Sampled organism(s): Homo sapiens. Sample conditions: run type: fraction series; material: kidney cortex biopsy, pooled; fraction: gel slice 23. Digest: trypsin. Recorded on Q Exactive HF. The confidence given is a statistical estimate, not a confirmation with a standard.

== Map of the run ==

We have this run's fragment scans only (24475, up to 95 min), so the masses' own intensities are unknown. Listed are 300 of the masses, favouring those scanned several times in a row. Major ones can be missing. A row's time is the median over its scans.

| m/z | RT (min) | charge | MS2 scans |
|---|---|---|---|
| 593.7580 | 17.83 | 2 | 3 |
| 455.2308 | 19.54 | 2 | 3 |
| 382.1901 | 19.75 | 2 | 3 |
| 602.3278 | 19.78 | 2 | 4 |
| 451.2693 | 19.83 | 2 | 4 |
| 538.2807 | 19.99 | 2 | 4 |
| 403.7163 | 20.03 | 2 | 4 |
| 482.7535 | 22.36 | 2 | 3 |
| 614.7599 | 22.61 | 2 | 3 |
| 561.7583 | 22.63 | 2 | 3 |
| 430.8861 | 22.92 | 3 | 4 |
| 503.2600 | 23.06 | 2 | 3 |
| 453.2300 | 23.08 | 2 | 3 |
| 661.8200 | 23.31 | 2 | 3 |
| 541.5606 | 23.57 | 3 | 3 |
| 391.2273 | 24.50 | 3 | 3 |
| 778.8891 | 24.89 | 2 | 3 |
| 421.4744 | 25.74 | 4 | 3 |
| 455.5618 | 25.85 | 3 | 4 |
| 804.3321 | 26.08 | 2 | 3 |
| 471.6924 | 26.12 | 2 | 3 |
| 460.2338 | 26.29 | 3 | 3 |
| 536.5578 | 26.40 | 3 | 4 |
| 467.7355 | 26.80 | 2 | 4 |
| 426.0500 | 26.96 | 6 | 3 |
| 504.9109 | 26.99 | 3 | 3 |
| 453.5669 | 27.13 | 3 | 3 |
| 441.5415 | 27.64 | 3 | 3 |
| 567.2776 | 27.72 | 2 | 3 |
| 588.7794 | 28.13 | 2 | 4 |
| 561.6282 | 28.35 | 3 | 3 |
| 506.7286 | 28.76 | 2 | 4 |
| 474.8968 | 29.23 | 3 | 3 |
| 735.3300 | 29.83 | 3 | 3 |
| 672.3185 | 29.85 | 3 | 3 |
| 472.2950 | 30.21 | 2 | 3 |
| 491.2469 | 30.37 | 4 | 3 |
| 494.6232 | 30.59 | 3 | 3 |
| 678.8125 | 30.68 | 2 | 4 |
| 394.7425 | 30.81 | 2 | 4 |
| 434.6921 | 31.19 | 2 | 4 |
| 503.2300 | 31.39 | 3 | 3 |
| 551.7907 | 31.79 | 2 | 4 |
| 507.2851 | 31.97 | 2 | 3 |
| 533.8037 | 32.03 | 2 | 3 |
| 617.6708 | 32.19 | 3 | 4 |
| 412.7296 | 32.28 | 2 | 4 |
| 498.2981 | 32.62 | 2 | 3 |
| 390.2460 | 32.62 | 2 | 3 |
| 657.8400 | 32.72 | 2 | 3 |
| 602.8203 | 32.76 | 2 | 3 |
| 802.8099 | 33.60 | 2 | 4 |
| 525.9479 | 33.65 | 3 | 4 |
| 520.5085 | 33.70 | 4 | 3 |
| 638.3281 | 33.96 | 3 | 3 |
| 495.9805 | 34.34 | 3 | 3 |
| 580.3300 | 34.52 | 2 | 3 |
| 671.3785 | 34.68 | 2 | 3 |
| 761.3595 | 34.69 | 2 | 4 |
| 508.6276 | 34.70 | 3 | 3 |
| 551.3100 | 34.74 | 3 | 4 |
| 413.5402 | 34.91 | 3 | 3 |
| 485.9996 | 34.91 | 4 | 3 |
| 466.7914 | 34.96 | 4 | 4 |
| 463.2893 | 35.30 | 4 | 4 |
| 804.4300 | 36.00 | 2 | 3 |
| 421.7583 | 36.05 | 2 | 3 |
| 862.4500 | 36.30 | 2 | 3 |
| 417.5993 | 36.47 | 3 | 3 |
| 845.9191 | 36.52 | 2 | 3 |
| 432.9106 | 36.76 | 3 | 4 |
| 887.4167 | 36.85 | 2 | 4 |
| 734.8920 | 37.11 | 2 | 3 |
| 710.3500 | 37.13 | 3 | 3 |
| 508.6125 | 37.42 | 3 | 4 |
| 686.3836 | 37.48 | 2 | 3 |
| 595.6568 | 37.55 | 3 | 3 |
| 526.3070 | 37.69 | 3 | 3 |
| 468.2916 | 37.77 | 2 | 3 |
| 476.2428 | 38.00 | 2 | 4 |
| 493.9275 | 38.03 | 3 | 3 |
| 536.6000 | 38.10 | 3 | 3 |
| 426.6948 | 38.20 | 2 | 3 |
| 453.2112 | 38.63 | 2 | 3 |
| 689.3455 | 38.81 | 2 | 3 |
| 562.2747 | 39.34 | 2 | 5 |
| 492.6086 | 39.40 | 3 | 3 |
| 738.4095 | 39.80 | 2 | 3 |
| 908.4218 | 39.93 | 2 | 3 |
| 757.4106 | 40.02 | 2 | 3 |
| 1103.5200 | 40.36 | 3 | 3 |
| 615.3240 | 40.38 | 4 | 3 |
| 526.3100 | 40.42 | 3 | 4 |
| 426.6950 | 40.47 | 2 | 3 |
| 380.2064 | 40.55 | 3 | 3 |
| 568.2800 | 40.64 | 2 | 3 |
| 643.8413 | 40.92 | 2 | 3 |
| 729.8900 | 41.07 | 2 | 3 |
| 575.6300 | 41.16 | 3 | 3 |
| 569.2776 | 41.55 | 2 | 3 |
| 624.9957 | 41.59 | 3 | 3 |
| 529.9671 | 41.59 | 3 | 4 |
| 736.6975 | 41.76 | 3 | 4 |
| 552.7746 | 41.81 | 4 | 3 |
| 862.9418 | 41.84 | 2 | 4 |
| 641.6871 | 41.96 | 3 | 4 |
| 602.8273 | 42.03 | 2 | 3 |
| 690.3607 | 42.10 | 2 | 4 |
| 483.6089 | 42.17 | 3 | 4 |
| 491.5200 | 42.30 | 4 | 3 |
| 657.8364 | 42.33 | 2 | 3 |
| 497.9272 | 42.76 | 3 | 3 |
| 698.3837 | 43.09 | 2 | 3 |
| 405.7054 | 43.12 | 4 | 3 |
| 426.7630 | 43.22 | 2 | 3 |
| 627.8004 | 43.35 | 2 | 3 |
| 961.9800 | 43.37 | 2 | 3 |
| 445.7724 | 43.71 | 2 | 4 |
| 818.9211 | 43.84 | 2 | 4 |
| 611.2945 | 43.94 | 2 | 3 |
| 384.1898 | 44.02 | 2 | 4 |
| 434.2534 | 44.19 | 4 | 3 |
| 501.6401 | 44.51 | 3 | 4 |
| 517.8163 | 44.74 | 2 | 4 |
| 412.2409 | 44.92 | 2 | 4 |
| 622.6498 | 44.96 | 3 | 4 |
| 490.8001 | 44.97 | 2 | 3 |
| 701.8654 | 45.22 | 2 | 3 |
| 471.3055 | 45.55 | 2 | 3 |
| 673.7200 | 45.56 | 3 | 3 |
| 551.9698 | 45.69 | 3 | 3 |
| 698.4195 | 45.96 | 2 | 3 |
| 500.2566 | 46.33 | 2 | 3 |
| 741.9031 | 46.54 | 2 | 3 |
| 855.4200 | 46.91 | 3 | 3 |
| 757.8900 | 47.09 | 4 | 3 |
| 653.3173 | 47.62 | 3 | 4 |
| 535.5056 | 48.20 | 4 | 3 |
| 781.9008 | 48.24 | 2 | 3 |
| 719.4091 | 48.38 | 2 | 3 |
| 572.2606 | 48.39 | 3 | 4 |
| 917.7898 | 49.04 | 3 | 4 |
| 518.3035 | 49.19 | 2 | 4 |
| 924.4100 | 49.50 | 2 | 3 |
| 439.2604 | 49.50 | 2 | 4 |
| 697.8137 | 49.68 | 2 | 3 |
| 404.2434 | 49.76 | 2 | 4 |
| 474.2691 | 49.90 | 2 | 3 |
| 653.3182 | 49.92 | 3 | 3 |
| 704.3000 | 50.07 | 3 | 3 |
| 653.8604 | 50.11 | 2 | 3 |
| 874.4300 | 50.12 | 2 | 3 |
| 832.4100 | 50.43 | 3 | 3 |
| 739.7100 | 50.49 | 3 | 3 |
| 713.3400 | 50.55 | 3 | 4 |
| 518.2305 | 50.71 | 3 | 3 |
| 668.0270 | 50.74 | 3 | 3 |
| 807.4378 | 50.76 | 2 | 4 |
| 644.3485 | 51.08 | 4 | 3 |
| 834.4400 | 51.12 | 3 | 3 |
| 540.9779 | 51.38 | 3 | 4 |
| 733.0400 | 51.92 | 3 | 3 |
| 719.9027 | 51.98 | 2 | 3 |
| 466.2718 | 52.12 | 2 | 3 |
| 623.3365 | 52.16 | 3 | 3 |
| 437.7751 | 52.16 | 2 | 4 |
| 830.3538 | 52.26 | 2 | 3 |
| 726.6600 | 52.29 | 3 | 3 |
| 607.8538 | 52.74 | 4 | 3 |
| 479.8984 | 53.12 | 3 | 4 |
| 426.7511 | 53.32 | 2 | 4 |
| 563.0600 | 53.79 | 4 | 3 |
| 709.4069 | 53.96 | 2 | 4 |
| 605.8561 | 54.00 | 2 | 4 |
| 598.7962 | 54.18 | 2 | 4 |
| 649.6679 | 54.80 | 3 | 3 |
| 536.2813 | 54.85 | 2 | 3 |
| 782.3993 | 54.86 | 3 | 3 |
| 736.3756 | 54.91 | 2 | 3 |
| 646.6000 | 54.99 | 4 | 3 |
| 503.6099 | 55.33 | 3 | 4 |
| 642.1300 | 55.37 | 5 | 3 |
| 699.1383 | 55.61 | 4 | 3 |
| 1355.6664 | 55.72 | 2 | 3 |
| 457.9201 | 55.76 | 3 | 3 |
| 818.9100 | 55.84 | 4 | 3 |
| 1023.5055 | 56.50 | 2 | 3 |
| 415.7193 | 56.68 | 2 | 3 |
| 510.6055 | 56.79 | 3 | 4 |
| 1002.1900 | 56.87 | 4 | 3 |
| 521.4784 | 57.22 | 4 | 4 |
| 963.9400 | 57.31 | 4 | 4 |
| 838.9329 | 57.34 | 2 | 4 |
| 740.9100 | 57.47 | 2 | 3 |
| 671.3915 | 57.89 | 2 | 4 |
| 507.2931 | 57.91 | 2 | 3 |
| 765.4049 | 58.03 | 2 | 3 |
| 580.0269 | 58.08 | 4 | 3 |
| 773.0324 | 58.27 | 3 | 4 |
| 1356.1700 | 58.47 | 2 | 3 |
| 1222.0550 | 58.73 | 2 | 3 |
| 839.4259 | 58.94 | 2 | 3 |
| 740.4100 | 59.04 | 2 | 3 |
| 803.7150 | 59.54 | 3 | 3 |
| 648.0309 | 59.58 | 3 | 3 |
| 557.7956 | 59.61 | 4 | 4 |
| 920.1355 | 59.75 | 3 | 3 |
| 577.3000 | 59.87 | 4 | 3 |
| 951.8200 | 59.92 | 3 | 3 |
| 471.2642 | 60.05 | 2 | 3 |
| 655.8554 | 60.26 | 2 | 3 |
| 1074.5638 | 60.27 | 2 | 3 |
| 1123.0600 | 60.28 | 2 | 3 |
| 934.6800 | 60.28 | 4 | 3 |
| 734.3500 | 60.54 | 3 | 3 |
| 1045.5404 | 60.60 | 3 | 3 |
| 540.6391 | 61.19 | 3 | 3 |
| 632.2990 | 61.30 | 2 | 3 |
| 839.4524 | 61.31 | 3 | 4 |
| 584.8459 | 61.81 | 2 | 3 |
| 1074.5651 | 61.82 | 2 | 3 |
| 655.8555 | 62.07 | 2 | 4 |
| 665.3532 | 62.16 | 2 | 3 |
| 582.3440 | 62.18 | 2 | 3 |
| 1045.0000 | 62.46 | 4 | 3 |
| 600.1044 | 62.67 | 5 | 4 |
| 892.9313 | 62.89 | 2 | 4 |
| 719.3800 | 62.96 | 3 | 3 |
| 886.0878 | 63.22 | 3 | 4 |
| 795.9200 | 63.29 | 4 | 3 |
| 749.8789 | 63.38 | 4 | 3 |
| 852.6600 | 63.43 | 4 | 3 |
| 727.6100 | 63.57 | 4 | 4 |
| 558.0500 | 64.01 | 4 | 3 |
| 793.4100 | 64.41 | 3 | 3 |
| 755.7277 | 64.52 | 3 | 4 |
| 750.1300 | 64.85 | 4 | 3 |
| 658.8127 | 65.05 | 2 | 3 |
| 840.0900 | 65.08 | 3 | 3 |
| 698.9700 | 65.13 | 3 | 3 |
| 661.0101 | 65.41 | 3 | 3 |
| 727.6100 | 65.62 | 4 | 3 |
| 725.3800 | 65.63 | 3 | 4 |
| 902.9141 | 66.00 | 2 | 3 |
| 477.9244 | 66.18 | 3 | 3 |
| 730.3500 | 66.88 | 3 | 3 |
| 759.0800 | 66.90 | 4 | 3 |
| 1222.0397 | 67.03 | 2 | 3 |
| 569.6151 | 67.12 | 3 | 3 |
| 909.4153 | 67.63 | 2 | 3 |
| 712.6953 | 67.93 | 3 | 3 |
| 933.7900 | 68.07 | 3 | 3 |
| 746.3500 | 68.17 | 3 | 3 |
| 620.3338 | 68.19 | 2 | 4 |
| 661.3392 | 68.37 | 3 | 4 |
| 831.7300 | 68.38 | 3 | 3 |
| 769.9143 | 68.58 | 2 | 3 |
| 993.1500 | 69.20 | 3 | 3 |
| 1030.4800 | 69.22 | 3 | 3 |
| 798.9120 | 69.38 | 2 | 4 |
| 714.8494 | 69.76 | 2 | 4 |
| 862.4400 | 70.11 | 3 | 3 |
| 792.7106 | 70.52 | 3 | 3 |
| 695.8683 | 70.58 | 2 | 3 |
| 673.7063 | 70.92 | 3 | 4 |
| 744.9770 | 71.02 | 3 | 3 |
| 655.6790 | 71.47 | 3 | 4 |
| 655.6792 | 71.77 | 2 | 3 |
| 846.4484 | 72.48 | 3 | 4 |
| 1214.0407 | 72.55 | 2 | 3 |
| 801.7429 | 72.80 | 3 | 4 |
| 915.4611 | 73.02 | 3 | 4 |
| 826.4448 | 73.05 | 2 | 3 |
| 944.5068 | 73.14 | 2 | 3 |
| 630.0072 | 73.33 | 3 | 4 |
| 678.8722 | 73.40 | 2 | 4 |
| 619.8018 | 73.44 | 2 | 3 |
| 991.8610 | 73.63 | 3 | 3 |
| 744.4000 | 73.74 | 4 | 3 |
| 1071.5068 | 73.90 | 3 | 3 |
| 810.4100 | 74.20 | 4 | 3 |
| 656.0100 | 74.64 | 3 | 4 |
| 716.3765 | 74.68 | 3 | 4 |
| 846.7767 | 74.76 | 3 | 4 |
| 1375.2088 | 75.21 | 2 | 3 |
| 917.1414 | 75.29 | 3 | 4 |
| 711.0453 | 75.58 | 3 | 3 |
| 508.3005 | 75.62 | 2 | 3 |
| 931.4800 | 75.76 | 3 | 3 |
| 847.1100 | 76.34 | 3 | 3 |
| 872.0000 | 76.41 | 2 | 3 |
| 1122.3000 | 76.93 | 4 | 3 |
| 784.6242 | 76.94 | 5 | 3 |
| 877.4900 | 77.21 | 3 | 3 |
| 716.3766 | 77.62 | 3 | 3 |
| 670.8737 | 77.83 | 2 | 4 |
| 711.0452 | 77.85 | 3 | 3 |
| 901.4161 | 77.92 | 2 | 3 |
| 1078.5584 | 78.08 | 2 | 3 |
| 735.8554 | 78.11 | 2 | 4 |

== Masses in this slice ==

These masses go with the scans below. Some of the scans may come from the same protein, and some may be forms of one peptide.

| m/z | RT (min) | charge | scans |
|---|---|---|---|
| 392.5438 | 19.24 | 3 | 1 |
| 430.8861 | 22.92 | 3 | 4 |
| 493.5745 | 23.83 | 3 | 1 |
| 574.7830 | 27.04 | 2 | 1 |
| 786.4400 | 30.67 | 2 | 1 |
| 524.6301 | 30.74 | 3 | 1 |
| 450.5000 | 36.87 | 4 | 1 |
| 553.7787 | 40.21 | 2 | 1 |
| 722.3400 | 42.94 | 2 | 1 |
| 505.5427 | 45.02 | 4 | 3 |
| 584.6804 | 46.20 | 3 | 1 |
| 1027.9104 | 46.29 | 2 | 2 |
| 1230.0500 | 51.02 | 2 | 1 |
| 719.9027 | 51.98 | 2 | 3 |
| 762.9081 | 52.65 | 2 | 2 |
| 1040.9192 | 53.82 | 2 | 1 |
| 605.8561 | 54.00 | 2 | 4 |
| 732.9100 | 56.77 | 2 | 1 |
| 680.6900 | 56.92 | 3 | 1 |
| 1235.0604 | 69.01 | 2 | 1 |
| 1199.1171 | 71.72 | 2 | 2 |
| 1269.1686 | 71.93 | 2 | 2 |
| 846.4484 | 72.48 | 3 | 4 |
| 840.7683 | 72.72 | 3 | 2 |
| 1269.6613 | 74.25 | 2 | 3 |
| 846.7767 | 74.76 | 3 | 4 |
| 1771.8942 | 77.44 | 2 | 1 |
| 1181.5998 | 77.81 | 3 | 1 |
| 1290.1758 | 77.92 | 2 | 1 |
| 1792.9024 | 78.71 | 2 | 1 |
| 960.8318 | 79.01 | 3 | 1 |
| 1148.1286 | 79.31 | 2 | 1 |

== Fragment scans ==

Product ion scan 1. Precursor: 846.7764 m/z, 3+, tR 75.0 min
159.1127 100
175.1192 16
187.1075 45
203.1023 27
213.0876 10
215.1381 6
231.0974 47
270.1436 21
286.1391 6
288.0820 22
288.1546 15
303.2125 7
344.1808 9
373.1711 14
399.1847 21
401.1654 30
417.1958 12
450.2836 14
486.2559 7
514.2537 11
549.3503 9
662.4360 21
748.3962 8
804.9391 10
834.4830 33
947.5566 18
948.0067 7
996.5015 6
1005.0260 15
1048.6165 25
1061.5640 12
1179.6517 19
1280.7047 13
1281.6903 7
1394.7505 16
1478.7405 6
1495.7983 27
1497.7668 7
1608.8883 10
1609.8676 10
Peak annotations:
  175.1192 y1 +R
  303.2125 y2 +K
  450.2836 y3 +F
  549.3503 y4 +V
  662.4360 y5 +I
  834.4830 y7 +GD
  947.5566 y8 +L
  1048.6165 y9 +T
  1179.6517 y10 +M
  1280.7047 y11 +T
  1394.7505 y12 +N
  1495.7983 y13 +T
  748.3962 y13^2+
  1608.8883 y14 +I
  804.9391 y14^2+
  1005.0260 y18^2+
  1061.5640 y19^2+ +L
  187.1075 b2 +SV
  288.1546 b3 +T
  417.1958 b4 +E
  1478.7405 y13-17
  996.5015 y18-17^2+
  270.1436 b3-18
  399.1847 b4-18
  159.1127 a2
  203.1023 int TE-28
  213.0876 int TE-18
  215.1381 int IT
  231.0974 int TE
  286.1391 int LN(+0.98)G
  288.0820 int N(+0.98)GD
  344.1808 int TEL
  401.1654 int LN(+0.98)GD
Matches: {"SVTELN(+0.98)GDIITNTMTLGDIVFKR": "toss-up, 60%", "other": "toss-up, 40%"}

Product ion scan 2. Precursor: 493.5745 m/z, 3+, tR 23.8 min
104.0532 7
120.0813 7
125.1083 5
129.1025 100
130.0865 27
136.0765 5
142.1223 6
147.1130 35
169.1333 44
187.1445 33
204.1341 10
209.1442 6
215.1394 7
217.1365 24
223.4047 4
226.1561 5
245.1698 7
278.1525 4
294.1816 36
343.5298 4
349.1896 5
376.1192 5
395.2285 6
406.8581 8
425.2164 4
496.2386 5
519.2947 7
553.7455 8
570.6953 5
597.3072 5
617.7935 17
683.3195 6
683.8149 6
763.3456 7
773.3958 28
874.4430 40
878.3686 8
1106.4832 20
Peak annotations:
  147.1130 y1 +K
  204.1341 y2 +G
  763.3456 y6
  878.3686 y7 +D
  496.2386 y8^2+ +L
  1106.4832 y9 +D
  553.7455 y9^2+
  617.7935 y10^2+ +K
  683.3195 y11^2+ +M
  129.1025 y1-18
  130.0865 y1-17
  217.1365 a2
  104.0532 M immonium
  683.8149 y11^2+ 13C
Matches: {"IMKDLDQC(+57.02)RDGK": "near certain, 99%"}

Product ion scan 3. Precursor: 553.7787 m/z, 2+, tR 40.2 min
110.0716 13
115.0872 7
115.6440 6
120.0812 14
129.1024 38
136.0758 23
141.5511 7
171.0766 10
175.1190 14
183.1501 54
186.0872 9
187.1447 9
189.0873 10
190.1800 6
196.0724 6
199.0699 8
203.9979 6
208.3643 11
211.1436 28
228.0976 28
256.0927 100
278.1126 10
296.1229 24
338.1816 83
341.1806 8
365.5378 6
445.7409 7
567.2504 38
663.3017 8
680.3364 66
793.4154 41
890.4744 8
Peak annotations:
  175.1190 y1 +R
  338.1816 y2 +Y
  567.2504 y4 +ND
  680.3364 y5 +L
  793.4154 y6 +L
  890.4744 y7 +P
  445.7409 y7^2+
  663.3017 y5-17
  199.0699 b2-18
  296.1229 b3-18
  189.0873 a2
  183.1501 int PL-28
  211.1436 int PL
  136.0758 Y immonium
Matches: {"ESPLLNDYR": "near certain, 99%"}

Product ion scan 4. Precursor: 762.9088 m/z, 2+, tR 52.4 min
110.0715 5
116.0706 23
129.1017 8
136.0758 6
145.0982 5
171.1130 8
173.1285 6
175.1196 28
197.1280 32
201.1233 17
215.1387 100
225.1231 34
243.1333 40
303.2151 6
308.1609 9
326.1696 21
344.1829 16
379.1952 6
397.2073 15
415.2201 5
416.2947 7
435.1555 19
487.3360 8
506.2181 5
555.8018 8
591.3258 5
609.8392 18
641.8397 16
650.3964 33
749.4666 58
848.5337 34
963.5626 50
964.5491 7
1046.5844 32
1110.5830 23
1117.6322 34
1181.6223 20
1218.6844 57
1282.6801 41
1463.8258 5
Peak annotations:
  175.1196 y1 +R
  303.2151 y2 +K
  416.2947 y3 +L
  487.3360 y4 +A
  650.3964 y5 +Y
  749.4666 y6 +V
  848.5337 y7 +V
  963.5626 y8 +D
  1110.5830 y9 +M(+15.99)
  555.8018 y9^2+
  1181.6223 y10 +A
  591.3258 y10^2+
  1282.6801 y11 +T
  641.8397 y11^2+
  243.1333 b2 +(+42.01)-TV
  344.1829 b3 +T
  415.2201 b4 +A
  1117.6322 y10-64
  1218.6844 y11-64
  225.1231 b2-18
  326.1696 b3-18
  397.2073 b4-18
  116.0706 a1
  215.1387 a2
  173.1285 int VT-28
  201.1233 int VT
  435.1555 int TAM(+15.99)D
  136.0758 Y immonium
Matches: {"(+42.01)-TVTAM(+15.99)DVVYALKR": "very likely, 85%", "other": "long shot, 15%"}

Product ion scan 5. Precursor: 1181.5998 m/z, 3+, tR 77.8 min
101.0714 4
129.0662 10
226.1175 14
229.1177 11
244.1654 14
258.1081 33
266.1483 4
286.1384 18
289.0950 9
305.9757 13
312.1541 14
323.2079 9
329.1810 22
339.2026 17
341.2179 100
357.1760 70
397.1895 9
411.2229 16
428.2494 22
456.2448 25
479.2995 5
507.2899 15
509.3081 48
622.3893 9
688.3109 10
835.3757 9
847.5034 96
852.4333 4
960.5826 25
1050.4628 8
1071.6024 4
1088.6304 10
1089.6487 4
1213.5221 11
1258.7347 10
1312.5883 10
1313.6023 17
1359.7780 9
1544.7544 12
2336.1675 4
Peak annotations:
  244.1654 y2 +PK
  341.2179 y3 +P
  509.3081 y5 +PA
  622.3893 y6 +L
  847.5034 y8 +PQ
  960.5826 y9 +I
  1088.6304 y10 +Q
  1258.7347 y12 +GL
  1359.7780 y13 +T
  129.0662 b2 +AG
  258.1081 b3 +E
  357.1760 b4 +V
  456.2448 b5 +V
  852.4333 b9
  323.2079 y3-18
  1071.6024 y10-17
  101.0714 a2
  329.1810 a4
  428.2494 a5
  226.1175 int PQ
  229.1177 int EV
  266.1483 int PPA
  286.1384 int GEV
  289.0950 int C(+57.02)Q
  339.2026 int QIP
  397.1895 int PPAM
  507.2899 int PQLPA
  688.3109 int PPAMYQ
Matches: {"AGEVVPPAMYQFSQYVC(+57.02)QQTGLQIPQLPAPPK": "very likely, 90%"}

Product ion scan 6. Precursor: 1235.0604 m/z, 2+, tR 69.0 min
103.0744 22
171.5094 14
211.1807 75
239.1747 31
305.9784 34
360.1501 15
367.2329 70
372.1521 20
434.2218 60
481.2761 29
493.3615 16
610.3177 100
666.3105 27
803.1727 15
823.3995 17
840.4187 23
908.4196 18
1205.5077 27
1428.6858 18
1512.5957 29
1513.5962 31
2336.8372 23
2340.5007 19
Peak annotations:
  434.2218 y4
  666.3105 y6 +TM
  239.1747 b2 +(+26.02)-VI
  367.2329 b3 +Q
  481.2761 b4 +N
  610.3177 b5 +E
  840.4187 b7-18
  211.1807 a2
  372.1521 int QNE
Matches: {"(+26.02)-VIQNEFTVGEEC(+57.02)ELETMTGEK": "toss-up, 40%", "other": "toss-up, 60%"}

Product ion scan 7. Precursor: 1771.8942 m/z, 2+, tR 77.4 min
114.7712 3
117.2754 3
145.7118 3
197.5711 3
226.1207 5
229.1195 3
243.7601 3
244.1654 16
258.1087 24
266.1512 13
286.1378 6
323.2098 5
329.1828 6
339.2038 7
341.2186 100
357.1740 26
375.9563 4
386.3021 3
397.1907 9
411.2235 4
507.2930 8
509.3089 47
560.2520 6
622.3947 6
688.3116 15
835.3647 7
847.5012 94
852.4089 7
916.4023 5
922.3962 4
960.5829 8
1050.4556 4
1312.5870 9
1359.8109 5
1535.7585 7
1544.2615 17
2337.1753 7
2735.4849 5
The same neutral mass as scan 5, in a different charge state and at about the same time. Shared peaks include scan 5's b3, b4, y2, y3, y5, y6, y8 and y9.
Peak annotations:
  244.1654 y2 +PK
  341.2186 y3 +P
  509.3089 y5 +PA
  622.3947 y6 +L
  847.5012 y8 +PQ
  960.5829 y9 +I
  1359.8109 y13
  1544.2615 y27^2+
  258.1087 b3 +AGE
  357.1740 b4 +V
  323.2098 y3-18
  1535.7585 y27-17^2+
  329.1828 a4
  226.1207 int PQ
  229.1195 int EV
  266.1512 int PPA
  286.1378 int GEV
  339.2038 int QIP
  397.1907 int PPAM
  507.2930 int PQLPA
  560.2520 int PPAMY
  688.3116 int PPAMYQ
Matches: {"AGEVVPPAMYQFSQYVC(+57.02)QQTGLQIPQLPAPPK": "very likely, 90%"}

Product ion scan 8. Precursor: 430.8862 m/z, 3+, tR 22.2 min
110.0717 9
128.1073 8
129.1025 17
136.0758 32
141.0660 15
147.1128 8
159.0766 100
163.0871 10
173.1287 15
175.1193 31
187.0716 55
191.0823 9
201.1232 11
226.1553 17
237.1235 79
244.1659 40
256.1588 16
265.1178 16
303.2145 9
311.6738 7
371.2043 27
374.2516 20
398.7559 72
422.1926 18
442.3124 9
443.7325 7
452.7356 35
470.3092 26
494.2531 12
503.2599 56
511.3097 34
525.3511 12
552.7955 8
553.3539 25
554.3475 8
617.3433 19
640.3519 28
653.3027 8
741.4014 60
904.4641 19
Peak annotations:
  175.1193 y1 +R
  303.2145 y2 +K
  374.2516 y3 +A
  511.3097 y4 +H
  256.1588 y4^2+
  640.3519 y5 +E
  741.4014 y6 +T
  371.2043 y6^2+
  904.4641 y7 +Y
  452.7356 y7^2+
  503.2599 y8^2+ +T
  552.7955 y9^2+ +V
  187.0716 b2 +DA
  311.6738 y5-18^2+
  443.7325 y7-18^2+
  494.2531 y8-18^2+
  159.0766 a2
  173.1287 int VT-28
  201.1232 int VT
  237.1235 int TY-28
  265.1178 int TY
  110.0717 H immonium
  136.0758 Y immonium
Matches: {"DAVTYTEHAKR": "near certain, 99%"}

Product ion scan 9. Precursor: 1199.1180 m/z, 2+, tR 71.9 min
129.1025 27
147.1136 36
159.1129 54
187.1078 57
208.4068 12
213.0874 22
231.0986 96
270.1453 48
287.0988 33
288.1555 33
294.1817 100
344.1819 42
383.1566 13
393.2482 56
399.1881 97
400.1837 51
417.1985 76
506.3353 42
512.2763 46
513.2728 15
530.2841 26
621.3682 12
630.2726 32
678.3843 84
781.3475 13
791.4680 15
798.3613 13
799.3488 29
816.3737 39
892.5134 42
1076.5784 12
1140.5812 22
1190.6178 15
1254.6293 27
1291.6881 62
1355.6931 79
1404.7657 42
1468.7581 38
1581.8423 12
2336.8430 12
Peak annotations:
  147.1136 y1 +K
  294.1817 y2 +F
  393.2482 y3 +V
  506.3353 y4 +I
  621.3682 y5 +D
  678.3843 y6 +G
  791.4680 y7 +L
  892.5134 y8 +T
  1140.5812 y10 +TM(+15.99)
  1254.6293 y11 +N
  1355.6931 y12 +T
  1468.7581 y13 +I
  1581.8423 y14 +I
  187.1078 b2 +SV
  288.1555 b3 +T
  417.1985 b4 +E
  530.2841 b5 +L
  816.3737 b8 +NGD
  129.1025 y1-18
  1291.6881 y12-64
  1404.7657 y13-64
  270.1453 b3-18
  399.1881 b4-18
  512.2763 b5-18
  798.3613 b8-18
  799.3488 b8-17
  159.1129 a2
  1190.6178 prec-17^2+
  213.0874 int TE-18
  231.0986 int TE
  287.0988 int NGD
  344.1819 int TEL
  400.1837 int LNGD
Matches: {"SVTELNGDIITNTM(+15.99)TLGDIVFK": "near certain, 99%"}

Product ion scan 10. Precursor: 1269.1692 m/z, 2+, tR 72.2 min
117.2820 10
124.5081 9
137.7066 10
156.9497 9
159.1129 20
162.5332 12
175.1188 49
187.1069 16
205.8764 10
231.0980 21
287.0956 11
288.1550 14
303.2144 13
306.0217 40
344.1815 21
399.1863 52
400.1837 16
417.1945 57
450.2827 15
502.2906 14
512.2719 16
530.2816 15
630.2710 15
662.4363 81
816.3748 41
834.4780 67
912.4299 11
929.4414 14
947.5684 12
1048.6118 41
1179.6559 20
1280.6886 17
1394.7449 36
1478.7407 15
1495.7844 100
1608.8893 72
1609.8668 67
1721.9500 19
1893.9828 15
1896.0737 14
Compared with scan 9, the neutral mass is about 140.10 Da heavier. Recurring here: scan 9's b2, b3, b4, b5 and b8. Moved by the same mass: scan 9's y10 to 1280.6886 (y11 here), y11 to 1394.7449 (y12 here), y12 to 1495.7844 (y13 here), y13 to 1608.8893 (y14 here), y14 to 1721.9500 (y15 here).
Peak annotations:
  175.1188 y1 +R
  303.2144 y2 +K
  450.2827 y3 +F
  662.4363 y5 +IV
  834.4780 y7 +GD
  947.5684 y8 +L
  1048.6118 y9 +T
  1179.6559 y10 +M
  1280.6886 y11 +T
  1394.7449 y12 +N
  1495.7844 y13 +T
  1608.8893 y14 +I
  1721.9500 y15 +I
  1893.9828 y17 +GD
  187.1069 b2 +SV
  288.1550 b3 +T
  417.1945 b4 +E
  530.2816 b5 +L
  816.3748 b8 +NGD
  929.4414 b9 +I
  1478.7407 y13-17
  399.1863 b4-18
  512.2719 b5-18
  912.4299 b9-17
  159.1129 a2
  502.2906 a5
  231.0980 int TE
  287.0956 int NGD
  344.1815 int TEL
  400.1837 int LNGD
Matches: {"SVTELNGDIITNTMTLGDIVFKR": "near certain, 99%"}

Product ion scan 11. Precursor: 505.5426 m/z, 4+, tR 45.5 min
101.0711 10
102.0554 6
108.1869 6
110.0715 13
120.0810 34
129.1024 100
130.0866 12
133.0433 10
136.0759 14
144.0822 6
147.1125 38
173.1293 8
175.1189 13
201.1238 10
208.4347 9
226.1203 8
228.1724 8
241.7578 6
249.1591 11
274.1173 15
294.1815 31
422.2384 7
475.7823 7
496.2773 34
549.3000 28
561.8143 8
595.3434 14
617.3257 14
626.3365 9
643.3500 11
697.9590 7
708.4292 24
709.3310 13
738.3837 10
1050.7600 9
Peak annotations:
  147.1125 y1 +K
  294.1815 y2 +F
  496.2773 y4 +TT
  595.3434 y5 +V
  708.4292 y6 +L
  475.7823 y8^2+ +NK
  561.8143 y10^2+ +GD
  626.3365 y11^2+ +E
  228.1724 b2 +VK
  129.1024 y1-18
  130.0866 y1-17
  617.3257 y11-18^2+
  738.3837 y13-17^2+
  173.1293 int TV-28
  201.1238 int TV
  101.0711 Q immonium
  102.0554 E immonium
  120.0810 F immonium
Matches: {"VKTVVQLEGDNKLVTTFK": "near certain, 99%"}

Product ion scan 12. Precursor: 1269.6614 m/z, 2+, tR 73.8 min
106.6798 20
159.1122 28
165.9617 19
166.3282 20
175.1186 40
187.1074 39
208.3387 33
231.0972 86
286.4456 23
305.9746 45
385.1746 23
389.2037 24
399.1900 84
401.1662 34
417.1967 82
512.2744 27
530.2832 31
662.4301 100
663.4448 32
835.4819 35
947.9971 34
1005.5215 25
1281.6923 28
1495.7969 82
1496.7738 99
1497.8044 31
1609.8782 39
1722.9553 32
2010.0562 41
Peak annotations: no assignments
Matches: no confident match

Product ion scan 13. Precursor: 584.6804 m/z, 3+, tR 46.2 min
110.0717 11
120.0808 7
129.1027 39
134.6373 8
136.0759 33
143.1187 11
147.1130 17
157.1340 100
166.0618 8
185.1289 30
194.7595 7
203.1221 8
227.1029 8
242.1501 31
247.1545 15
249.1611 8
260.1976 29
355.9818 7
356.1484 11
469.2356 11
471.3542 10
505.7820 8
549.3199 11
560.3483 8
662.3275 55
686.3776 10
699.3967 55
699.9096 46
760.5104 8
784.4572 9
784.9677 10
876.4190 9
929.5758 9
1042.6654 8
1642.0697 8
Peak annotations:
  147.1130 y1 +K
  260.1976 y2 +I
  929.5758 y8
  1042.6654 y9 +L
  699.3967 y12^2+ +PEE
  784.4572 y14^2+ +GL
  185.1289 b2 +AI
  242.1501 b3 +G
  129.1027 y1-18
  157.1340 a2
  227.1029 int PE
  356.1484 int PEE
Matches: {"AIGLPEELIQKGKDIK": "near certain, 99%"}

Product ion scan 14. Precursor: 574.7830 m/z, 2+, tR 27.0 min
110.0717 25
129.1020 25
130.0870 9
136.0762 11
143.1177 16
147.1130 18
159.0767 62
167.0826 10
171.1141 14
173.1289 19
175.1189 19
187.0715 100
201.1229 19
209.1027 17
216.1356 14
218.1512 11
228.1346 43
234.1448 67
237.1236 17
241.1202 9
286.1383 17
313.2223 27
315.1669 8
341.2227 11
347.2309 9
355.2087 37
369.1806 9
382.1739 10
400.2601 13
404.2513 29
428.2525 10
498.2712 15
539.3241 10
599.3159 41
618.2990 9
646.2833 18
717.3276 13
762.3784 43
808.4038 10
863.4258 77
Compared with scan 8, the neutral mass is about 142.09 Da lighter. Shared peaks include that scan's b2. Moved by the same mass: scan 8's y5 to 498.2712 (y4 here), y6 to 599.3159 (y5 here), y7 to 762.3784 (y6 here).
Peak annotations:
  147.1130 y1 +K
  218.1512 y2 +A
  355.2087 y3 +H
  498.2712 y4 +E(+14.02)
  599.3159 y5 +T
  762.3784 y6 +Y
  863.4258 y7 +T
  187.0715 b2 +DA
  286.1383 b3 +V
  129.1020 y1-18
  130.0870 y1-17
  201.1229 y2-17
  369.1806 b4-18
  159.0767 a2
  143.1177 int AV-28
  171.1141 int AV
  209.1027 int HA
  382.1739 int TE(+14.02)H
  110.0717 H immonium
  136.0762 Y immonium
Matches: {"DAVTYTE(+14.02)HAK": "very likely, 90%"}

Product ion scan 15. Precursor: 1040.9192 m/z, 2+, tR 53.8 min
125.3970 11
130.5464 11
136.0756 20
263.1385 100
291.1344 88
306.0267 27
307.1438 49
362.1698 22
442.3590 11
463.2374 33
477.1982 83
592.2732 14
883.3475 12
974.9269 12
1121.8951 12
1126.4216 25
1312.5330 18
Peak annotations:
  307.1438 y2 +C(+57.02)K
  463.2374 y4 +GV
  592.2732 y5 +E
  883.3475 y7 +C(+57.02)M
  1312.5330 y11
  291.1344 b2 +(+26.02)-TY
  362.1698 b3 +A
  477.1982 b4 +D
  263.1385 a2
  136.0756 Y immonium
Matches: {"(+26.02)-TYADYESVNEC(+57.02)MEGVC(+57.02)K": "very likely, 85%", "other": "long shot, 15%"}

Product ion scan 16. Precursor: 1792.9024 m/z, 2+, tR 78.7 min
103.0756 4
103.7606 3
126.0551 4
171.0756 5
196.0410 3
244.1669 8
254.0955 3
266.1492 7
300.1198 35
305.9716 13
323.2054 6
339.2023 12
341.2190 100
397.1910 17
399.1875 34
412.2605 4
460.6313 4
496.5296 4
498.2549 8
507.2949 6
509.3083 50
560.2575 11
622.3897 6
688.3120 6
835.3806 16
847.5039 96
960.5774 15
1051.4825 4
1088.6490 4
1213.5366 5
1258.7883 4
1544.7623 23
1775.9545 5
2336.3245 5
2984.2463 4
Peak annotations:
  244.1669 y2 +PK
  341.2190 y3 +P
  412.2605 y4 +A
  509.3083 y5 +P
  622.3897 y6 +L
  847.5039 y8 +PQ
  960.5774 y9 +I
  1088.6490 y10 +Q
  1775.9545 y16
  171.0756 b2 +(+42.01)-AG
  300.1198 b3 +E
  399.1875 b4 +V
  498.2549 b5 +V
  323.2054 y3-18
  266.1492 int PPA
  339.2023 int QIP
  397.1910 int PPAM
  507.2949 int PQLPA
  560.2575 int PPAMY
  688.3120 int PPAMYQ
Matches: {"(+42.01)-AGEVVPPAMYQFSQYVC(+57.02)QQTGLQIPQLPAPPK": "long shot, 35%", "other": "likely, 65%"}

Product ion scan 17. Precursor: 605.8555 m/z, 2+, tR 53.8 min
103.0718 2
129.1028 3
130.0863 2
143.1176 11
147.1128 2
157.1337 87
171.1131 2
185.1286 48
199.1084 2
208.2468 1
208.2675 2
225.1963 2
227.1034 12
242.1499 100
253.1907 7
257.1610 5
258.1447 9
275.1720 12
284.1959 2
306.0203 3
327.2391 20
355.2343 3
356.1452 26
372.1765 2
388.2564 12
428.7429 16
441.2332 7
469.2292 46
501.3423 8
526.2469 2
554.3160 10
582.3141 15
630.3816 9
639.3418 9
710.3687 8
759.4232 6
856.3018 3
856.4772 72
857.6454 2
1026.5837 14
Against scan 13, the neutral mass is about 541.32 Da lighter. The peaks in common include scan 13's b2, b3 and y1. Moved by the same mass, divided by the ion's charge: scan 13's y8 to 388.2564 (y3 here), y9 to 501.3423 (y4 here), y12^2+ to 428.7429 (y7^2+ here).
Peak annotations:
  147.1128 y1 +K
  275.1720 y2 +Q
  388.2564 y3 +I
  501.3423 y4 +L
  630.3816 y5 +E
  759.4232 y6 +E
  856.4772 y7 +P
  428.7429 y7^2+
  1026.5837 y9 +GL
  185.1286 b2 +AI
  242.1499 b3 +G
  355.2343 b4 +L
  710.3687 b7 +PEE
  129.1028 y1-18
  130.0863 y1-17
  257.1610 y2-18
  258.1447 y2-17
  157.1337 a2
  327.2391 a4
  143.1176 int IG-28
  171.1131 int IG
  199.1084 int PE-28
  227.1034 int PE
  284.1959 int IGL
  356.1452 int PEE
  372.1765 int EEL
  469.2292 int LPEE
  582.3141 int PEELI
Matches: {"AIGLPEELIQK": "near certain, 99%"}

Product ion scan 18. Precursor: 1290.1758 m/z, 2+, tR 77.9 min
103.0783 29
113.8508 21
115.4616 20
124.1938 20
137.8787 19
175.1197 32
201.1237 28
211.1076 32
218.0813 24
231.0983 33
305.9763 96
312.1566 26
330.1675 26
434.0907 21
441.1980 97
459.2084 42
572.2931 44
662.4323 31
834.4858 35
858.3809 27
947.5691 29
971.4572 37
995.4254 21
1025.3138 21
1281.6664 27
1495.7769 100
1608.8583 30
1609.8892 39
Peak annotations:
  175.1197 y1 +R
  662.4323 y5
  834.4858 y7 +GD
  947.5691 y8 +L
  1495.7769 y13
  1608.8583 y14 +I
  330.1675 b3 +(+42.01)-SVT
  459.2084 b4 +E
  572.2931 b5 +L
  858.3809 b8 +NGD
  971.4572 b9 +I
  211.1076 b2-18
  312.1566 b3-18
  441.1980 b4-18
  201.1237 a2
  1281.6664 prec-17^2+
  231.0983 int TE
Matches: {"(+42.01)-SVTELNGDIITNTMTLGDIVFKR": "toss-up, 40%", "other": "toss-up, 60%"}

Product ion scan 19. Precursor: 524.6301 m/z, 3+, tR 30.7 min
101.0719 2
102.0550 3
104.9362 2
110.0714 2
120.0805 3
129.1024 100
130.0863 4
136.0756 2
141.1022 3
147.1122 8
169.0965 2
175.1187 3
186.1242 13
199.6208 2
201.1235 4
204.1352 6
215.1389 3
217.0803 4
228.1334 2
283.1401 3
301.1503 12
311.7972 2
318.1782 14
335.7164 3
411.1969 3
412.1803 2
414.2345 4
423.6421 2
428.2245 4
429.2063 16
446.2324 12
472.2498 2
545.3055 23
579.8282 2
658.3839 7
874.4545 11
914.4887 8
Peak annotations:
  147.1122 y1 +K
  204.1352 y2 +G
  318.1782 y3 +N
  446.2324 y4 +Q
  545.3055 y5 +V
  658.3839 y6 +I
  874.4545 y8 +SE
  579.8282 y11^2+ +KGV
  186.1242 b2 +GK
  301.1503 b3 +D
  414.2345 b4 +I
  914.4887 b9
  129.1024 y1-18
  130.0863 y1-17
  428.2245 y4-18
  429.2063 y4-17
  169.0965 b2-17
  283.1401 b3-18
  217.0803 int SE
  228.1334 int VQ
  101.0719 Q immonium
  102.0550 E immonium
Matches: {"GKDIKGVSEIVQNGK": "near certain, 99%"}

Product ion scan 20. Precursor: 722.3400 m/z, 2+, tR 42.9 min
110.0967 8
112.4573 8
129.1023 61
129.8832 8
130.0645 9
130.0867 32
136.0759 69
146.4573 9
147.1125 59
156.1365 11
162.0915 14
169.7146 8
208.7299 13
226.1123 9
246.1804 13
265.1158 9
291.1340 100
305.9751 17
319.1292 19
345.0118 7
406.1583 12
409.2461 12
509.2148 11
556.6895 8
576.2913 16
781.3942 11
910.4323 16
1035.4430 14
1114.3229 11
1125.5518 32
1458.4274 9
Peak annotations:
  147.1125 y1 +K
  246.1804 y2 +V
  409.2461 y3 +Y
  781.3942 y6 +GWE
  910.4323 y7 +E
  1125.5518 y9 +SK
  319.1292 b2 +(+26.02)-EY
  406.1583 b3 +S
  1035.4430 b8
  129.1023 y1-18
  130.0867 y1-17
  509.2148 b8-18^2+
  291.1340 a2
  136.0759 Y immonium
Matches: {"(+26.02)-EYSKEGWEYVK": "very likely, 85%", "other": "long shot, 15%"}

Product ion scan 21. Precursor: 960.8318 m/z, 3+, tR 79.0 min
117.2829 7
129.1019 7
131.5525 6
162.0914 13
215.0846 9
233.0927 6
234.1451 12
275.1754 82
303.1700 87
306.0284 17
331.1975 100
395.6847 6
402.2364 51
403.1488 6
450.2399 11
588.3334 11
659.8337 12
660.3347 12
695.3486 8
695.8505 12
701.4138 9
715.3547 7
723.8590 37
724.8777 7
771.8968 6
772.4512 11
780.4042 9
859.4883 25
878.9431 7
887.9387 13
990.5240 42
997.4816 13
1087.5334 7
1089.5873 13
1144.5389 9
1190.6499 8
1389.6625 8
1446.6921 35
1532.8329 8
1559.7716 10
Peak annotations:
  234.1451 y2 +SK
  331.1975 y3 +P
  402.2364 y4 +A
  588.3334 y6 +SV
  701.4138 y7 +L
  772.4512 y8 +A
  859.4883 y9 +S
  990.5240 y10 +M
  1089.5873 y11 +V
  1190.6499 y12 +T
  303.1700 b2 +(+26.02)-IY
  450.2399 b3 +F
  659.8337 b10^2+
  695.3486 b11^2+ +A
  1446.6921 b12 +G
  723.8590 b12^2+
  1559.7716 b13 +I
  780.4042 b13^2+
  129.1019 y1-18
  715.3547 b12-17^2+
  771.8968 b13-17^2+
  887.9387 b15-17^2+
  275.1754 a2
  215.0846 int MT-18
  233.0927 int MT
  660.3347 b10^2+ 13C
  695.8505 b11^2+ 13C
Matches: {"(+26.02)-IYFPIRDSWNAGIMTVMSALSVAPSK": "very likely, 85%", "other": "long shot, 15%"}

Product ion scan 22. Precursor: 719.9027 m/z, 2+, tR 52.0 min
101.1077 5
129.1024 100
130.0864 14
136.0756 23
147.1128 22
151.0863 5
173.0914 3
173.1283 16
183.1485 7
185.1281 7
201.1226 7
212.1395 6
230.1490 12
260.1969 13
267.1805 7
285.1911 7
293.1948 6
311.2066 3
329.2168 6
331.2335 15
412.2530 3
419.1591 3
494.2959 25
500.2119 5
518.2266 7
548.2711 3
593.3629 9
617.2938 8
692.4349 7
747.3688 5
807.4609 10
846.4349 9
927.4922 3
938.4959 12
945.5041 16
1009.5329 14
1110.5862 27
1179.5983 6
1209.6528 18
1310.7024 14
Peak annotations:
  147.1128 y1 +K
  260.1969 y2 +L
  331.2335 y3 +A
  494.2959 y4 +Y
  593.3629 y5 +V
  692.4349 y6 +V
  807.4609 y7 +D
  938.4959 y8 +M
  1009.5329 y9 +A
  1110.5862 y10 +T
  1209.6528 y11 +V
  1310.7024 y12 +T
  230.1490 b2 +KT
  329.2168 b3 +V
  747.3688 b7
  846.4349 b8 +V
  945.5041 b9 +V
  1179.5983 b11 +YA
  129.1024 y1-18
  130.0864 y1-17
  212.1395 b2-18
  311.2066 b3-18
  412.2530 b4-18
  927.4922 b9-18
  101.1077 a1
  173.0914 int TA
  173.1283 int TV-28
  185.1281 int AL
  201.1226 int TV
  419.1591 int TAMD
  136.0756 Y immonium
Matches: {"KTVTAMDVVYALK": "near certain, 99%"}

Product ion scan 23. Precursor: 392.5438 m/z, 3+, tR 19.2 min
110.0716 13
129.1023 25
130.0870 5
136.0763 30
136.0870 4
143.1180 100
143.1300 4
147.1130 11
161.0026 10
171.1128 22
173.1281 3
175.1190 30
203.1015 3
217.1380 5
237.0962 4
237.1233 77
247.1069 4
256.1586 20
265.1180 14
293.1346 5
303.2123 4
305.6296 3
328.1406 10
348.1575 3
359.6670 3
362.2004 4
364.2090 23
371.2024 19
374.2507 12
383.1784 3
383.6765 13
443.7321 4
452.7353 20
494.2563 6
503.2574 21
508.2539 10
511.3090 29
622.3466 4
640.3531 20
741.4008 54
Relative to scan 8, this peptide measures about 115.03 Da lighter. Shared peaks include that scan's y3, y4, y4^2+, y5, y6, y6^2+, y7^2+ and y8^2+.
Peak annotations:
  175.1190 y1 +R
  303.2123 y2 +K
  374.2507 y3 +A
  511.3090 y4 +H
  256.1586 y4^2+
  640.3531 y5 +E
  741.4008 y6 +T
  371.2024 y6^2+
  452.7353 y7^2+ +Y
  503.2574 y8^2+ +T
  171.1128 b2 +AV
  622.3466 y5-18
  362.2004 y6-18^2+
  443.7321 y7-18^2+
  494.2563 y8-18^2+
  143.1180 a2
  237.1233 int TY-28
  247.1069 int TY-18
  265.1180 int TY
  110.0716 H immonium
  136.0763 Y immonium
Matches: {"AVTYTEHAKR": "near certain, 99%"}

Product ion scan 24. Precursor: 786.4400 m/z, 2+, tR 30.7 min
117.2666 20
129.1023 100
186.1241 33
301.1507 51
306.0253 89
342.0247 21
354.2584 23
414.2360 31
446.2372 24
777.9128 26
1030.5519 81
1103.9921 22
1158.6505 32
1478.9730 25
The same neutral mass as scan 19, at another charge and at about the same time. Recurring here: scan 19's b2, b3, b4 and y4.
Peak annotations:
  446.2372 y4
  1030.5519 y10
  1158.6505 y11 +K
  186.1241 b2 +GK
  301.1507 b3 +D
  414.2360 b4 +I
  129.1023 y1-18
Matches: {"GKDIKGVSEIVQNGK": "very likely, 90%"}

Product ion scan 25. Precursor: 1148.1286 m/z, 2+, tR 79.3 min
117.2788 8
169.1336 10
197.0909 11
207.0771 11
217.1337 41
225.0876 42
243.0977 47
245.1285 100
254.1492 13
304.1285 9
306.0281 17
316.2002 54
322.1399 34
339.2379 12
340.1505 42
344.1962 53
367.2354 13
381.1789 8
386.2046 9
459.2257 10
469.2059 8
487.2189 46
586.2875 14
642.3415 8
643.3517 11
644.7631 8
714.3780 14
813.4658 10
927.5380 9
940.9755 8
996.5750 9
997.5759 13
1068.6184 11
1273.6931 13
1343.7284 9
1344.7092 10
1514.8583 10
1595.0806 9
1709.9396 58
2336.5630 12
Peak annotations:
  643.3517 y5
  714.3780 y6 +A
  813.4658 y7 +V
  997.5759 y9 +AI
  1068.6184 y10 +A
  1343.7284 y13 +AGF
  1709.9396 y17
  243.0977 b2 +(+42.01)-EA
  340.1505 b3 +P
  487.2189 b4 +F
  586.2875 b5 +V
  225.0876 b2-18
  322.1399 b3-18
  469.2059 b4-18
  459.2257 a4
  217.1337 int PF-28
  245.1285 int PF
  254.1492 int PVG
  344.1962 int PFV
  367.2354 int PVGI
Matches: {"(+42.01)-EAPFVPVGIAGFAAIVAYGLYK": "toss-up, 40%", "other": "toss-up, 60%"}

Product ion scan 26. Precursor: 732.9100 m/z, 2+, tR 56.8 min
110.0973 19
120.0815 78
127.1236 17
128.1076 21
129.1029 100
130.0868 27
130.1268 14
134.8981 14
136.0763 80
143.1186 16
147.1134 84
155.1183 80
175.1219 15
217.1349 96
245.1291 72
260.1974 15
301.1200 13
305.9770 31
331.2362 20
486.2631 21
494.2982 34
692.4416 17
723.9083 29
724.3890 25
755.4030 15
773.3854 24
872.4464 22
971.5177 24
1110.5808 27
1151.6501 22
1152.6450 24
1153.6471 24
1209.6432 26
Against scan 22, the neutral mass is about 26.01 Da heavier. Shared peaks include that scan's y1, y2, y3, y4, y6, y10 and y11. Shifted by that mass: that scan's b7 to 773.3854, b8 to 872.4464, b9 to 971.5177.
Peak annotations:
  147.1134 y1 +K
  260.1974 y2 +L
  331.2362 y3 +A
  494.2982 y4 +Y
  692.4416 y6 +VV
  1110.5808 y10
  1209.6432 y11 +V
  155.1183 b1 +(+26.02)-K
  773.3854 b7
  872.4464 b8 +V
  971.5177 b9 +V
  486.2631 b9^2+
  129.1029 y1-18
  130.0868 y1-17
  127.1236 a1
  723.9083 prec-18^2+
  724.3890 prec-17^2+
  136.0763 Y immonium
Matches: {"(+26.02)-KTVTAMDVVYALK": "likely, 65%", "other": "long shot, 35%"}

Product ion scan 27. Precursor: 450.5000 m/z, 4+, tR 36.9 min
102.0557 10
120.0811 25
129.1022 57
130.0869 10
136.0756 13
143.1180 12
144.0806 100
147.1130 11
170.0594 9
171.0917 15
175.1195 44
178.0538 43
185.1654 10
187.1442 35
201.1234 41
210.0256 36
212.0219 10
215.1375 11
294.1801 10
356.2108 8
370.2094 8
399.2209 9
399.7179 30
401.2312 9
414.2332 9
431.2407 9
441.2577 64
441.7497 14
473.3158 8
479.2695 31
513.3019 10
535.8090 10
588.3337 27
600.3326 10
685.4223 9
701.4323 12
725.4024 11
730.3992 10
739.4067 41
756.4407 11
Peak annotations:
  147.1130 y1 +K
  294.1801 y2 +F
  431.2407 y3 +H
  730.3992 y6 +NGK
  479.2695 y8^2+ +VQ
  535.8090 y9^2+ +I
  414.2332 b4
  513.3019 b5 +V
  600.3326 b6 +S
  129.1022 y1-18
  130.0869 y1-17
  201.1234 a2
  102.0557 E immonium
  120.0811 F immonium
Matches: {"DIKGVSEIVQNGKHFK": "near certain, 99%"}

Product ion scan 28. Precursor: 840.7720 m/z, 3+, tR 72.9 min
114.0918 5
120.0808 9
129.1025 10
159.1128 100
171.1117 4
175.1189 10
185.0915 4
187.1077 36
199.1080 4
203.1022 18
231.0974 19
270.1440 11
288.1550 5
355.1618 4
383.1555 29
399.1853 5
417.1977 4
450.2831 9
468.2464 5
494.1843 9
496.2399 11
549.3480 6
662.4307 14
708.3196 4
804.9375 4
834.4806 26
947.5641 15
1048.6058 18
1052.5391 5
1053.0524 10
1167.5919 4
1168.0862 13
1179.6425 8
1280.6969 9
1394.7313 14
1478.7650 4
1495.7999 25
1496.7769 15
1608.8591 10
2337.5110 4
Against scan 10, the neutral mass is about 17.03 Da lighter. The peaks in common include scan 10's y7, y8, y9, y10, y11, y12, y13 and y14.
Peak annotations:
  175.1189 y1 +R
  450.2831 y3 +FK
  549.3480 y4 +V
  662.4307 y5 +I
  834.4806 y7 +GD
  947.5641 y8 +L
  1048.6058 y9 +T
  1179.6425 y10 +M
  1280.6969 y11 +T
  1394.7313 y12 +N
  1495.7999 y13 +T
  1608.8591 y14 +I
  804.9375 y14^2+
  1052.5391 y19^2+
  1167.5919 y21^2+ +TE
  187.1077 b2 +SV
  288.1550 b3 +T
  417.1977 b4 +E
  1478.7650 y13-17
  270.1440 b3-18
  399.1853 b4-18
  159.1128 a2
  171.1117 int LG
  203.1022 int TE-28
  231.0974 int TE
  383.1555 int LN(-17.03)GD
  120.0808 F immonium
Matches: {"SVTELN(-17.03)GDIITNTMTLGDIVFKR": "likely, 70%", "other": "long shot, 30%"}

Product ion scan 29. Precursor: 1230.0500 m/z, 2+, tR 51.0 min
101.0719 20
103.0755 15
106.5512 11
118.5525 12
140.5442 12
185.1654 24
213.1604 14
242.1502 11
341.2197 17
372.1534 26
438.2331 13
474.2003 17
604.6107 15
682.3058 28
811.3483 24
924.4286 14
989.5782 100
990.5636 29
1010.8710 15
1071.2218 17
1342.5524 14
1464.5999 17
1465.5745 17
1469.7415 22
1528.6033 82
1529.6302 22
Peak annotations:
  682.3058 y6
  811.3483 y7 +E
  924.4286 y8 +L
  1342.5524 y11 +EC(+57.02)E
  1528.6033 y13 +GE
  213.1604 b2 +VI
  341.2197 b3 +Q
  438.2331 b4-17
  185.1654 a2
  372.1534 int QNE
  101.0719 Q immonium
Matches: {"VIQNEFTVGEEC(+57.02)ELETM(+15.99)TGEK": "very likely, 90%"}

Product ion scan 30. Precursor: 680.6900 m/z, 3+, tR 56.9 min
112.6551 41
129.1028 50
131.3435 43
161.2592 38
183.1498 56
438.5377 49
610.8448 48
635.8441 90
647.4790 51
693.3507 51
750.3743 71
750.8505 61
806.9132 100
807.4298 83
Peak annotations:
  635.8441 y10^2+
  693.3507 y11^2+ +D
  750.3743 y12^2+ +N
  806.9132 y13^2+ +L
Matches: {"ESPLLNDYRGFLAEMKR isolated at M+1": "very likely, 90%"}

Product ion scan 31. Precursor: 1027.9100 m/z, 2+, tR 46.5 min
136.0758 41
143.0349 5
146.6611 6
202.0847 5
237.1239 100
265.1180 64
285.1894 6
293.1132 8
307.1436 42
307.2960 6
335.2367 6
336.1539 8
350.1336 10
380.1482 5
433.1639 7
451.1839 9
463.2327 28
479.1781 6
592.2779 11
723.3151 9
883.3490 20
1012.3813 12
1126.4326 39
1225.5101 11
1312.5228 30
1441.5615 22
Against scan 15, this peptide measures about 26.02 Da lighter. The peaks in common include that scan's y2, y4, y5, y7 and y11. Shifted by that mass: scan 15's b2 to 265.1180, b3 to 336.1539, b4 to 451.1839.
Peak annotations:
  307.1436 y2 +C(+57.02)K
  463.2327 y4 +GV
  592.2779 y5 +E
  723.3151 y6 +M
  883.3490 y7 +C(+57.02)
  1012.3813 y8 +E
  1126.4326 y9 +N
  1225.5101 y10 +V
  1312.5228 y11 +S
  1441.5615 y12 +E
  265.1180 b2 +TY
  336.1539 b3 +A
  451.1839 b4 +D
  433.1639 b4-18
  237.1239 a2
  293.1132 int YE
  350.1336 int YAD
  479.1781 int ADYE
  136.0758 Y immonium
Matches: {"TYADYESVNEC(+57.02)MEGVC(+57.02)K": "near certain, 99%"}

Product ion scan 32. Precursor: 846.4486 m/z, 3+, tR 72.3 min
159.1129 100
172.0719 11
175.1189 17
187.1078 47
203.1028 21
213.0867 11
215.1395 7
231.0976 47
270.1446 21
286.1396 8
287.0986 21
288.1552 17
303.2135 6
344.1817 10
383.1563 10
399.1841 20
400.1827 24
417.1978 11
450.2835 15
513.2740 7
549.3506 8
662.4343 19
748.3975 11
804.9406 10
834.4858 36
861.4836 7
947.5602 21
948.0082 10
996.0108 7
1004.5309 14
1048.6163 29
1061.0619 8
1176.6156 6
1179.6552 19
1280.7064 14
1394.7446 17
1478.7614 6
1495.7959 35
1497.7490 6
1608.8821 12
Same neutral mass as scan 10, in a different charge state and at about the same time. Shared peaks include that scan's y7, y8, y9, y10, y11, y12, y13 and y14.
Peak annotations:
  175.1189 y1 +R
  303.2135 y2 +K
  450.2835 y3 +F
  549.3506 y4 +V
  662.4343 y5 +I
  834.4858 y7 +GD
  947.5602 y8 +L
  1048.6163 y9 +T
  1179.6552 y10 +M
  1280.7064 y11 +T
  1394.7446 y12 +N
  1495.7959 y13 +T
  748.3975 y13^2+
  1608.8821 y14 +I
  804.9406 y14^2+
  861.4836 y15^2+ +I
  1004.5309 y18^2+ +NGD
  187.1078 b2 +SV
  288.1552 b3 +T
  417.1978 b4 +E
  1478.7614 y13-17
  996.0108 y18-17^2+
  270.1446 b3-18
  399.1841 b4-18
  159.1129 a2
  172.0719 int NG
  203.1028 int TE-28
  213.0867 int TE-18
  215.1395 int IT
  231.0976 int TE
  286.1396 int GDI
  287.0986 int NGD
  344.1817 int TEL
  400.1827 int LNGD
Matches: {"SVTELNGDIITNTMTLGDIVFKR": "near certain, 99%"}

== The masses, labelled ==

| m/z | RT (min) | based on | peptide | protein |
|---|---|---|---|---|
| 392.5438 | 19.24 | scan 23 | AVTYTEHAKR | H4C1 |
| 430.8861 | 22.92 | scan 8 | DAVTYTEHAKR | H4C1 |
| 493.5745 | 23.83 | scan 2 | IMKDLDQC(+57.02)RDGK | S100A10 |
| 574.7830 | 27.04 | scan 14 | DAVTYTE(+14.02)HAK | H4C1 |
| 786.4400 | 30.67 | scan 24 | GKDIKGVSEIVQNGK | FABP1 |
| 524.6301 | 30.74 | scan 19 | GKDIKGVSEIVQNGK | FABP1 |
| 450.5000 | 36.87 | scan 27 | DIKGVSEIVQNGKHFK | FABP1 |
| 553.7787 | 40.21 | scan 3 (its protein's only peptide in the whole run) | ESPLLNDYR | RTL8C (or a close relative) (rests on one peptide) |
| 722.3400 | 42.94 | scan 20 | (+26.02)-EYSKEGWEYVK | MICOS13 |
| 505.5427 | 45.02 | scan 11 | VKTVVQLEGDNKLVTTFK | FABP1 (or a close relative) |
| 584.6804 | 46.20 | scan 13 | AIGLPEELIQKGKDIK | FABP1 |
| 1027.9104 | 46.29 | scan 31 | TYADYESVNEC(+57.02)MEGVC(+57.02)K | ERH |
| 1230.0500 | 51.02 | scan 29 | VIQNEFTVGEEC(+57.02)ELETM(+15.99)TGEK | FABP1 (or a close relative) |
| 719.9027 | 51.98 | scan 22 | KTVTAMDVVYALK | H4C1 |
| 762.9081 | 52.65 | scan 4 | (+42.01)-TVTAM(+15.99)DVVYALKR | H4C1 |
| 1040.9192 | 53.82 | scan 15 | (+26.02)-TYADYESVNEC(+57.02)MEGVC(+57.02)K | ERH |
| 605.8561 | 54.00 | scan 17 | AIGLPEELIQK | FABP1 |
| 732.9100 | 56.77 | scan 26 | (+26.02)-KTVTAMDVVYALK (uncertain) | H4C1, if the peptide is right |
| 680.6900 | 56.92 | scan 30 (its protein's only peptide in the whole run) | ESPLLNDYRGFLAEMKR isolated at M+1 | RTL8C (or a close relative) (rests on one peptide) |
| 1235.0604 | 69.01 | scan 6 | (+26.02)-VIQNEFTVGEEC(+57.02)ELETMTGEK (only a guess) | FABP1 (or a close relative), if the peptide is right |
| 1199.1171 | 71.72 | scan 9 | SVTELNGDIITNTM(+15.99)TLGDIVFK | FABP1 (or a close relative) |
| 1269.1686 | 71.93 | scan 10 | SVTELNGDIITNTMTLGDIVFKR | FABP1 (or a close relative) |
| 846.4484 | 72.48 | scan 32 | SVTELNGDIITNTMTLGDIVFKR | FABP1 (or a close relative) |
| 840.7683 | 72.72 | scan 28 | SVTELN(-17.03)GDIITNTMTLGDIVFKR (uncertain) | FABP1 (or a close relative), if the peptide is right |
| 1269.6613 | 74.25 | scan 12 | no label | - |
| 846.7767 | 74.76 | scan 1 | SVTELN(+0.98)GDIITNTMTLGDIVFKR (uncertain) | FABP1 (or a close relative), if the peptide is right |
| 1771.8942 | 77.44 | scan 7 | AGEVVPPAMYQFSQYVC(+57.02)QQTGLQIPQLPAPPK | MICOS13 |
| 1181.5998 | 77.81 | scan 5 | AGEVVPPAMYQFSQYVC(+57.02)QQTGLQIPQLPAPPK | MICOS13 |
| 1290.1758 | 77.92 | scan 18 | (+42.01)-SVTELNGDIITNTMTLGDIVFKR (only a guess) | FABP1 (or a close relative), if the peptide is right |
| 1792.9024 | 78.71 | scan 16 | (+42.01)-AGEVVPPAMYQFSQYVC(+57.02)QQTGLQIPQLPAPPK (only a guess) | MICOS13, if the peptide is right |
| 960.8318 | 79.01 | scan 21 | (+26.02)-IYFPIRDSWNAGIMTVMSALSVAPSK | MICOS13 |
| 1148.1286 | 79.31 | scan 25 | (+42.01)-EAPFVPVGIAGFAAIVAYGLYK (only a guess) | HIGD1A, if the peptide is right |

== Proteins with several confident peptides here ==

- Scans 3 and 30: 2 peptides of Retrotransposon Gag-like protein 8C (RTL8C, A6ZKI3). These scans cover residues 87-103 of its 113 residues. Each could also come from a close relative.
- Scans 4, 8, 14, 22 and 23: 5 peptides of Histone H4 (H4C1, P62805). These scans cover residues 69-93 of its 103 residues. Scan 26 may belong here too.
- Scans 5, 7, 20 and 21: 3 peptides of MICOS complex subunit MIC13 (MICOS13, Q5XKP0). These scans cover residues 44-101 and 104-114 of its 118 residues. Scan 16 may belong here too.
- Scans 9, 10, 11, 13, 17, 19, 24, 27, 29 and 32: 8 peptides of Fatty acid-binding protein, liver (FABP1, P07148). These scans cover residues 21-49, 58-96 and 100-122 of its 127 residues. 4 of the peptides could also come from a close relative. Scans 1, 6, 18 and 28 may belong here too.